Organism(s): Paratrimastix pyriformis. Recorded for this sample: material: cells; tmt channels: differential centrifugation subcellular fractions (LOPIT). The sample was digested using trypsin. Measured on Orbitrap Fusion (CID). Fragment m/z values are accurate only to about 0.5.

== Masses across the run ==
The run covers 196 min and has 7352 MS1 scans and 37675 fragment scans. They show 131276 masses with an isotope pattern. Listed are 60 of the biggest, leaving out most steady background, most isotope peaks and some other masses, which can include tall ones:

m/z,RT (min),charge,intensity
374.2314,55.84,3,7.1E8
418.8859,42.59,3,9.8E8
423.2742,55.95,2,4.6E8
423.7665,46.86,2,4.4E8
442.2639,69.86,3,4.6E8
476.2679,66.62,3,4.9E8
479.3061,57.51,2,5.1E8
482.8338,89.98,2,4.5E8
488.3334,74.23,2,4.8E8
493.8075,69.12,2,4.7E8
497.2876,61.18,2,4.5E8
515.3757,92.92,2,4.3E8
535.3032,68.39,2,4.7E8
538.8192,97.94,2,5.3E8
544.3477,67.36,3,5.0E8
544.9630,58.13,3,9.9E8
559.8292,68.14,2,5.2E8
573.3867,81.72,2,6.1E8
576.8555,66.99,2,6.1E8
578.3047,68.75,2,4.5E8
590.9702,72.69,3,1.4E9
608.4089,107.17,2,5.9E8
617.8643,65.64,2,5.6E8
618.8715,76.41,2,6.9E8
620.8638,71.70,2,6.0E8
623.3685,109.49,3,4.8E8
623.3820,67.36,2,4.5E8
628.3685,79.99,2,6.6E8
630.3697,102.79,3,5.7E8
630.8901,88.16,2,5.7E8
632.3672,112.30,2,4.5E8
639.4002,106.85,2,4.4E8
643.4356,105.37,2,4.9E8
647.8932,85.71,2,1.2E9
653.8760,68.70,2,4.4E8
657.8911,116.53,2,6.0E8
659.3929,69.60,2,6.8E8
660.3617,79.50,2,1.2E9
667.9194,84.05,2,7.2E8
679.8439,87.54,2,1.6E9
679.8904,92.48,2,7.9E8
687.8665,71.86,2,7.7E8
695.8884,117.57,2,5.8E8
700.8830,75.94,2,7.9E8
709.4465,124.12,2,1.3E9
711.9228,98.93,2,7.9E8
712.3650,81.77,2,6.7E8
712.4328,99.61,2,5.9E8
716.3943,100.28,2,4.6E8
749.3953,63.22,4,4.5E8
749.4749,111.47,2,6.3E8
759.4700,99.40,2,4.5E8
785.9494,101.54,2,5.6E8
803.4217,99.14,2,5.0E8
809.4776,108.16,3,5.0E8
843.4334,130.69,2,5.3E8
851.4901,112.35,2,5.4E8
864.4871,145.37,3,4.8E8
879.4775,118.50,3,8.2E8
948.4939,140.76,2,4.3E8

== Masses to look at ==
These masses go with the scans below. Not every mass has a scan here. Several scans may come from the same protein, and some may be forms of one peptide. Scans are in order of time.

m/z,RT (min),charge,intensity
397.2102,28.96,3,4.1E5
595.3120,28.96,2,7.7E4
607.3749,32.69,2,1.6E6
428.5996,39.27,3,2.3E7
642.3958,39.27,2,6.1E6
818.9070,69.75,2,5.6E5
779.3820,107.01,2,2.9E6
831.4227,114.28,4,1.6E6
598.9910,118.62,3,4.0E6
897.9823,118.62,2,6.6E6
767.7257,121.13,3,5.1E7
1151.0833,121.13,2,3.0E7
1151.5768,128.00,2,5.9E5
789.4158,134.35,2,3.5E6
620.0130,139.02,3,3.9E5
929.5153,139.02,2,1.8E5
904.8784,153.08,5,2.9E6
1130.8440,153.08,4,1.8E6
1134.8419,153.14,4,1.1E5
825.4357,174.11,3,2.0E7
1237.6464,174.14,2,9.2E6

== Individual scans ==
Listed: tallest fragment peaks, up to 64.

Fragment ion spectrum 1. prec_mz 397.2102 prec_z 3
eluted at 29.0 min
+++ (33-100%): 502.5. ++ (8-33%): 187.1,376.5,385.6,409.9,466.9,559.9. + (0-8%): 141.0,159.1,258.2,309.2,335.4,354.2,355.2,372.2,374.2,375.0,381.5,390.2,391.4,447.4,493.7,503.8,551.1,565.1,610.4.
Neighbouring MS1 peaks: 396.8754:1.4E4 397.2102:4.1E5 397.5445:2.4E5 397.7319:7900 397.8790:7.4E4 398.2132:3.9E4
Peak identities: 502.5 (y7++); 559.9 (y8++); 409.9 (y5++); 466.9 (y6++); 187.1 (b2); 376.5 (y1); 391.4 (p-H2O+++); 374.2 (y4++); 159.1 (a2); 354.2 (b4-H2O); 551.1 (y8-H2O++); 258.2 (b3); 372.2 (b4)
Call: ADANAHYAK(tmt)
Conf.: 99%

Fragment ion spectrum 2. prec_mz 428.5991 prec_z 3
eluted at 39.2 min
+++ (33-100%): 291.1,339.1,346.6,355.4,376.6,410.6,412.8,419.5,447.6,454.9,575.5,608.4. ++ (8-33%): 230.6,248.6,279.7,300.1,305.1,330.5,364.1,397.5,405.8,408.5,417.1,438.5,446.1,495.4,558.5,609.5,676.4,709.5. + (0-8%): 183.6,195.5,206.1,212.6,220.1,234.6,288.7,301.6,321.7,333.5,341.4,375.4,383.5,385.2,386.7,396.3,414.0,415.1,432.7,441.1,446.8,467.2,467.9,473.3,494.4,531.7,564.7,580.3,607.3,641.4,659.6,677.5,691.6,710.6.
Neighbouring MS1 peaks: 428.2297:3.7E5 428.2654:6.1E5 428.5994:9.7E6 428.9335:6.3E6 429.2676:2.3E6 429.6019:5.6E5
Peak identities: 447.6 (y2); 376.6 (y1); 608.4 (b4); 346.6 (b5-H2O++); 410.6 (a2 or b6-H2O++); 454.9 (b7++); 339.1 (y4++); 355.4 (b5++); 419.5 (b6++); 575.5 (y3); 305.1 (b4++); 495.4 (b3); 676.4 (y4); 438.5 (b2); 248.6 (b3++); 446.1 (b7-H2O++); 709.5 (b5); 558.5 (y3-NH3); 609.5 (b4 13C); 691.6 (b5-H2O); 677.5 (y4 13C); 710.6 (b5 13C)
Call: (tmt)-AHGITQAK(tmt)
Conf.: 99%

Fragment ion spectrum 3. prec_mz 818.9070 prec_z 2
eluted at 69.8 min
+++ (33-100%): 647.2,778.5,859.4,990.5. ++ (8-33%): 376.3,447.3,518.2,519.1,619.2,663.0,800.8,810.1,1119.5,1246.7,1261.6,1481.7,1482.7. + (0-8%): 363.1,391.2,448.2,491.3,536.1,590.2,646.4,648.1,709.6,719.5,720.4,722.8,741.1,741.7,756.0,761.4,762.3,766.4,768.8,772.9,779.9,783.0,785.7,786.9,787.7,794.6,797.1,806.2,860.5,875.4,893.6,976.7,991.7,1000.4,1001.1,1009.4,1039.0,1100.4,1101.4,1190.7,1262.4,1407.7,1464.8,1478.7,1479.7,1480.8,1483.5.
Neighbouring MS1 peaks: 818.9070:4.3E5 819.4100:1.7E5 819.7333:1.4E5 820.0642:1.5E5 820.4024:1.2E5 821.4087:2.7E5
Peak identities: nothing assigned
Call: no confident match

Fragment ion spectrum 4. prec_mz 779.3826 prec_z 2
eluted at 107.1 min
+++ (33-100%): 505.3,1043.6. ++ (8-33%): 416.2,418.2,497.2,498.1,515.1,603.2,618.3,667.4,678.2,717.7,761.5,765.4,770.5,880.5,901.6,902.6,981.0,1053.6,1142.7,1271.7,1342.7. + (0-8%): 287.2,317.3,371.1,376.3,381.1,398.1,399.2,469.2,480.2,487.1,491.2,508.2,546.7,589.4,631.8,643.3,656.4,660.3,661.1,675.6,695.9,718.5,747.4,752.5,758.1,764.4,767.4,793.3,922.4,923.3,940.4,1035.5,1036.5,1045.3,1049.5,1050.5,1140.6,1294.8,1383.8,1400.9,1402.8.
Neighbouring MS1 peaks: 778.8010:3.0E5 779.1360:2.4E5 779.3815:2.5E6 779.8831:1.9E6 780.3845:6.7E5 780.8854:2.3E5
Peak identities: 1043.6 (y9); 505.3 (y5); 1142.7 (y10); 880.5 (y8); 1053.6 (b9); 618.3 (y6); 515.1 (b5); 770.5 (p-H2O++); 765.4 (y7); 1342.7 (y12); 1271.7 (y11); 418.2 (y4); 416.2 (b4); 678.2 (b6); 498.1 (b5-NH3); 497.2 (b5-H2O); 1036.5 (b9-NH3); 1140.6 (b10); 399.2 (b4-NH3); 317.3 (y3); 1035.5 (b9-H2O); 940.4 (b8); 287.2 (b3); 922.4 (b8-H2O); 660.3 (b6-H2O); 747.4 (y7-H2O); 1383.8 (b13); 793.3 (b7); 398.1 (b4-H2O)
Call: TNAEVYDFLSTAAR
Conf.: 99%

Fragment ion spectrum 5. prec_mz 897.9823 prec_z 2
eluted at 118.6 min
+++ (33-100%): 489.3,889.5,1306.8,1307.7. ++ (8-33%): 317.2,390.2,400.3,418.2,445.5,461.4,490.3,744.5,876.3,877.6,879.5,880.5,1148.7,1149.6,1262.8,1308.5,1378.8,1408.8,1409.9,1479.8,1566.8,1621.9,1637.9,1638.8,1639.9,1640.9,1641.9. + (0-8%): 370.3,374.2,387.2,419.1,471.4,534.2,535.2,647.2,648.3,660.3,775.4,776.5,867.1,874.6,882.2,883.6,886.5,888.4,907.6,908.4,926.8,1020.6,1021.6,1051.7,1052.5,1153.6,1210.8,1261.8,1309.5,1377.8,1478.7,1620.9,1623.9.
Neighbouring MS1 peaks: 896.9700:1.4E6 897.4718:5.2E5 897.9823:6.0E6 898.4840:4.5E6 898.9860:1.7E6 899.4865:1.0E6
Peak identities: 1306.8 (y11); 489.3 (b3); 418.2 (b2); 879.5 (a7); 461.4 (a3); 1148.7 (b9); 317.2 (b1); 490.3 (b3 13C); 390.2 (a2); 1149.6 (b9 13C); 400.3 (b2-H2O); 1408.8 (b11); 744.5 (b6); 387.2 (y3); 1377.8 (y12); 1620.9 (b13); 1261.8 (b10); 1051.7 (y8); 907.6 (b7); 1020.6 (b8); 1478.7 (y13); 647.2 (y5); 534.2 (y4); 370.3 (y3-NH3); 775.4 (y6); 471.4 (b3-H2O); 888.4 (y7); 419.1 (b2 13C)
Call: (tmt)-STAPGTYLQLFPDR
Conf.: 99%

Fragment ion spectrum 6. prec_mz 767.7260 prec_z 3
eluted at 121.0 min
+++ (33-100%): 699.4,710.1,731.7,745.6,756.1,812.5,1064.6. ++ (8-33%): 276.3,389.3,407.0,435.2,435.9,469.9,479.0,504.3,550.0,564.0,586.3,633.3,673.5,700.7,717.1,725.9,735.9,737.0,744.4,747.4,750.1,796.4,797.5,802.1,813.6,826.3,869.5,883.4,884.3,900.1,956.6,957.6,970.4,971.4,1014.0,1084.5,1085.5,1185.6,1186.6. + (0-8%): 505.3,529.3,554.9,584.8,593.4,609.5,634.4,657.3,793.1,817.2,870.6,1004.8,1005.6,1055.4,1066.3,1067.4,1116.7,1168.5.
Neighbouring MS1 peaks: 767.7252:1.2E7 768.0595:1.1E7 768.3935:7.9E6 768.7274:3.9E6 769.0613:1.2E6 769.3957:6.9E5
Peak identities: 710.1 (b12++); 812.5 (b6); 699.4 (b5); 745.6 (y13++); 1014.0 (b17++); 813.6 (b6 13C); 504.3 (y4); 633.3 (y5); 883.4 (y7); 796.4 (y6); 479.0 (b8++); 970.4 (y8); 276.3 (y2); 956.6 (b8); 884.3 (y7 13C); 869.5 (b7); 744.4 (b13-H2O++); 1084.5 (y9); 971.4 (y8 13C); 797.5 (y6 13C); 550.0 (b9-H2O++); 802.1 (y14++); 717.1 (y12++); 673.5 (y11++); 1185.6 (y10); 389.3 (y3); 586.3 (b4); 529.3 (b3); 634.4 (y5 13C); 1116.7 (b9); 609.5 (b10++); 870.6 (b7 13C); 657.3 (b11-H2O++); 593.4 (y10++); 1168.5 (y10-NH3); 505.3 (y4 13C)
Call: (tmt)-LSVGLIGSC(cam)TNSSYEDLTR
Conf.: 99%

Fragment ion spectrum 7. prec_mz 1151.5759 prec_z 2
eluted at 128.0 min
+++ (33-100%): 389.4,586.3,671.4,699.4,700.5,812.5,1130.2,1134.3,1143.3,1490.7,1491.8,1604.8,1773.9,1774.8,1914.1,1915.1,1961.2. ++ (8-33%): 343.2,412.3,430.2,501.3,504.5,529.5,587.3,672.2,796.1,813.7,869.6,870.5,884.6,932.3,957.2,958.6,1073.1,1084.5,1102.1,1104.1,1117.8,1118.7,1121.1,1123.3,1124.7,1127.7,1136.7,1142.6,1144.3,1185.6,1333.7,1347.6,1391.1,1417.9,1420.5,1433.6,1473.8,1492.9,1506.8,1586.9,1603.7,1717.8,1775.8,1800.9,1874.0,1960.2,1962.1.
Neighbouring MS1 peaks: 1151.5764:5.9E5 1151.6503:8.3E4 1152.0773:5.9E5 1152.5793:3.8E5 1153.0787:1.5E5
Peak identities: nothing assigned
Call: no peptide assigned

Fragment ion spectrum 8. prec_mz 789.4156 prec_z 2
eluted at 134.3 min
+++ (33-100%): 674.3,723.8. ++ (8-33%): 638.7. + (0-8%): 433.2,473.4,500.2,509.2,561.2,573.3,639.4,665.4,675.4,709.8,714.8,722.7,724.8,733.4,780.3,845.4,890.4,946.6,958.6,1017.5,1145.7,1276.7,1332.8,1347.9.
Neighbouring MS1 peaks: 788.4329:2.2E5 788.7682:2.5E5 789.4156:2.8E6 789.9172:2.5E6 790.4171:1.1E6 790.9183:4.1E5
Peak identities: 845.4 (b6); 946.6 (b7); 1017.5 (b8); 1145.7 (b9); 433.2 (y4); 1276.7 (b10)
Call: (tmt)-VAMQDATAQMAVL
Conf.: 90%

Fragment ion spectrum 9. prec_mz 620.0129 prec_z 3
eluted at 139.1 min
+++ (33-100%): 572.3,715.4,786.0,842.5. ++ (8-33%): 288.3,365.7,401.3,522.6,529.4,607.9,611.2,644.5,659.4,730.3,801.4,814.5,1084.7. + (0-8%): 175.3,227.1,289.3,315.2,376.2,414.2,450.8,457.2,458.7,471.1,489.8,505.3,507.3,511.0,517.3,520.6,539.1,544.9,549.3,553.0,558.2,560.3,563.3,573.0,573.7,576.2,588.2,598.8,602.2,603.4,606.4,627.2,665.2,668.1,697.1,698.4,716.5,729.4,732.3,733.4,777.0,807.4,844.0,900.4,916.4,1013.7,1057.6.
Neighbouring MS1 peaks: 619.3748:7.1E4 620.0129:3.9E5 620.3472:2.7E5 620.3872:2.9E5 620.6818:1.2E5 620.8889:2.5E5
Peak identities: 786.0 (b14++); 572.3 (b10++); 842.5 (b15++); 715.4 (y6); 401.3 (y3); 607.9 (b11++); 365.7 (b6++); 644.5 (y5); 288.3 (y2); 522.6 (b9++); 801.4 (b7); 659.4 (b5); 814.5 (y7); 529.4 (y4 or y9++); 730.3 (b6); 376.2 (a2); 517.3 (b3); 175.3 (y1); 716.5 (y6 13C); 729.4 (b13++); 698.4 (y6-NH3); 1057.6 (y9)
Call: (tmt)-SSIAAAADQVADQLLR
Conf.: 99%

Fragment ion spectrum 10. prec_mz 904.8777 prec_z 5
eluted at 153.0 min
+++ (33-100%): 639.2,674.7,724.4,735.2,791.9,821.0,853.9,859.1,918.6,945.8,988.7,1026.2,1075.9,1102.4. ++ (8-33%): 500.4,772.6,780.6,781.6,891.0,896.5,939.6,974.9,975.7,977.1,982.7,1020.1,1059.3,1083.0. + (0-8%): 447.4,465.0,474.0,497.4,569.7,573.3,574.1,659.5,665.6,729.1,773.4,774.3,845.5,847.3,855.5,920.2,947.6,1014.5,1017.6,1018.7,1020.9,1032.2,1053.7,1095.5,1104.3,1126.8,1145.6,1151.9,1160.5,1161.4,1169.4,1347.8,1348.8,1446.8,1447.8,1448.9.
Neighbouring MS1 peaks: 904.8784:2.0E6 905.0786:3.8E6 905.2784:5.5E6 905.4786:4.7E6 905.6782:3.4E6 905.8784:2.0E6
Compared with scan 8, this peptide measures about 2942.54 Da heavier. Shared peaks include scan 8's b6, b8 and b9.
Peak identities: 772.6 (y19+++); 896.5 (y23+++); 780.6 (b13++); 974.9 (b16++); 845.5 (b6); 1017.6 (b8); 1447.8 (b26-H2O++); 1446.8 (b12); 1145.6 (b9); 447.4 (y2); 1018.7 (b8 13C); 1348.8 (b11 13C); 1347.8 (b11); 659.5 (b4)
Call: (tmt)-VAMQDATAQMAVLQFINSGLPQTAVPATVHC(cam)DHLIDAK(tmt)
Conf.: 90%

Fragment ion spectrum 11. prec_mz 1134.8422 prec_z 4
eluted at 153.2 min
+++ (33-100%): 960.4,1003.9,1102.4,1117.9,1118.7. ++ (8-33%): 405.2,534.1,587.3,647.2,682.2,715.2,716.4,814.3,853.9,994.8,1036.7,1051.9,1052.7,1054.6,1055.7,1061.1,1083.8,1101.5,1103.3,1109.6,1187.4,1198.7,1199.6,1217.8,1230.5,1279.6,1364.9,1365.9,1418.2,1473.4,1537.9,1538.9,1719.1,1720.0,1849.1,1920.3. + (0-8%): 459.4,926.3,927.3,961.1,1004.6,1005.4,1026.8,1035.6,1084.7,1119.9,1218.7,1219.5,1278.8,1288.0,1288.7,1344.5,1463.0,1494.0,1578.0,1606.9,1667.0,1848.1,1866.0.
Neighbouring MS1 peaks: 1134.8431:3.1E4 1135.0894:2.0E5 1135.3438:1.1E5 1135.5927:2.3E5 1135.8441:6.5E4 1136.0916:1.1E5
Peak identities: 1537.9 (y11 or y26++); 1101.5 (y18++); 1230.5 (y21++); 1866.0 (b33-H2O++); 1463.0 (b12)
Call: (tmt)-VAMQDATAQM(ox)AVLQFINSGLPQTAVPATVHC(cam)DHLIDAK(tmt)
Conf.: 30%
Also possible: (tmt)-VAM(ox)QDATAQMAVLQFINSGLPQTAVPATVHC(cam)DHLIDAK(tmt) (prob. 25%)
These differ only in where the modification sits.

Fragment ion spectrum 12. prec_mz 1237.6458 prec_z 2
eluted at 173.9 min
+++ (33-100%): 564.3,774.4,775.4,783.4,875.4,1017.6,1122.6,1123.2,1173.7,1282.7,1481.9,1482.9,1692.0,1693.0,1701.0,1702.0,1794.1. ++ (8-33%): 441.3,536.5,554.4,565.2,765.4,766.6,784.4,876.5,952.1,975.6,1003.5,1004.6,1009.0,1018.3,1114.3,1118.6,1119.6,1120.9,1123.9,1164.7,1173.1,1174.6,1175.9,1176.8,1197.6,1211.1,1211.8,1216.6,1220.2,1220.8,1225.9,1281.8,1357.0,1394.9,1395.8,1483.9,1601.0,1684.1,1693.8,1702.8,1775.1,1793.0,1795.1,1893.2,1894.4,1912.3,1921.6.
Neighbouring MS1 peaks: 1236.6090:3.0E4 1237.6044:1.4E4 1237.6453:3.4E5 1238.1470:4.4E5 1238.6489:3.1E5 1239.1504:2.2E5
Peak identities: 774.4 (y6); 564.3 (y4); 875.4 (y7); 1701.0 (b15); 783.4 (b7); 775.4 (y6 13C); 1692.0 (y14); 1481.9 (y12); 1122.6 (y19++); 1482.9 (y12 13C); 1017.6 (y17++); 1118.6 (y9); 1281.8 (y10); 784.4 (b7 13C); 876.5 (y7 13C); 565.2 (y4 13C); 554.4 (b5); 441.3 (b4); 1357.0 (b12); 1793.0 (y15); 1003.5 (y8); 1119.6 (y9 13C); 1394.9 (y11); 1395.8 (y11 13C); 536.5 (b5-H2O); 975.6 (b9-H2O); 1684.1 (b15-NH3); 765.4 (b7-H2O)
Call: (ac)-STPLLQTPLSLYDQTPLPYER
Conf.: 99%

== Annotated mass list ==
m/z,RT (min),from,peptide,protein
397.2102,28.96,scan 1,ADANAHYAK(tmt),"Aconitate hydratase, mitochondrial (A0ABQ8UQ67)"
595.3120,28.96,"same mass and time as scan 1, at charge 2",ADANAHYAK(tmt),"Aconitate hydratase, mitochondrial (A0ABQ8UQ67)"
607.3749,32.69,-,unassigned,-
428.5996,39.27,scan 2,(tmt)-AHGITQAK(tmt),"Aconitate hydratase, mitochondrial (A0ABQ8UQ67)"
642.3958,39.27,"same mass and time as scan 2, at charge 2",(tmt)-AHGITQAK(tmt),"Aconitate hydratase, mitochondrial (A0ABQ8UQ67)"
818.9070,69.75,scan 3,unassigned,-
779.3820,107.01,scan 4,TNAEVYDFLSTAAR,"Aconitate hydratase, mitochondrial (A0ABQ8UQ67)"
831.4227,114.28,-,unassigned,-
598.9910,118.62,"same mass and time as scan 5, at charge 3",(tmt)-STAPGTYLQLFPDR,"Aconitate hydratase, mitochondrial (A0ABQ8UQ67)"
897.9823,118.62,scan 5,(tmt)-STAPGTYLQLFPDR,"Aconitate hydratase, mitochondrial (A0ABQ8UQ67)"
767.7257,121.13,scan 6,(tmt)-LSVGLIGSC(cam)TNSSYEDLTR,"Aconitate hydratase, mitochondrial (A0ABQ8UQ67)"
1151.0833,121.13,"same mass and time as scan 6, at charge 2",(tmt)-LSVGLIGSC(cam)TNSSYEDLTR,"Aconitate hydratase, mitochondrial (A0ABQ8UQ67)"
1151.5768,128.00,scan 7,unassigned,-
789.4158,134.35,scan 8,(tmt)-VAMQDATAQMAVL,"Aconitate hydratase, mitochondrial (A0ABQ8UQ67)"
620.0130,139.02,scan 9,(tmt)-SSIAAAADQVADQLLR,"Aconitate hydratase, mitochondrial (A0ABQ8UQ67)"
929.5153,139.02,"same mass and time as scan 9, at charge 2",(tmt)-SSIAAAADQVADQLLR,"Aconitate hydratase, mitochondrial (A0ABQ8UQ67)"
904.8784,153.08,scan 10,(tmt)-VAMQDATAQMAVLQFINSGLPQTAVPATVHC(cam)DHLIDAK(tmt),"Aconitate hydratase, mitochondrial (A0ABQ8UQ67)"
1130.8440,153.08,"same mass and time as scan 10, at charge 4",(tmt)-VAMQDATAQMAVLQFINSGLPQTAVPATVHC(cam)DHLIDAK(tmt),"Aconitate hydratase, mitochondrial (A0ABQ8UQ67)"
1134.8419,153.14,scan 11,(tmt)-VAMQDATAQM(ox)AVLQFINSGLPQTAVPATVHC(cam)DHLIDAK(tmt) (only a guess),"Aconitate hydratase, mitochondrial (A0ABQ8UQ67), if the peptide is right"
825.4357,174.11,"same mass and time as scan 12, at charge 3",(ac)-STPLLQTPLSLYDQTPLPYER,"Aconitate hydratase, mitochondrial (A0ABQ8UQ67)"
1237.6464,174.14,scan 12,(ac)-STPLLQTPLSLYDQTPLPYER,"Aconitate hydratase, mitochondrial (A0ABQ8UQ67)"

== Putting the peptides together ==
- Scans 1, 2, 4, 5, 6, 8, 9, 10 and 12: 9 peptides of Aconitate hydratase, mitochondrial (PAPYR_5378, A0ABQ8UQ67). These scans cover residues 2-22, 57-108, 121-134, 291-315, 356-374 and 384-391 of its 780 residues. Scan 11 may belong here too.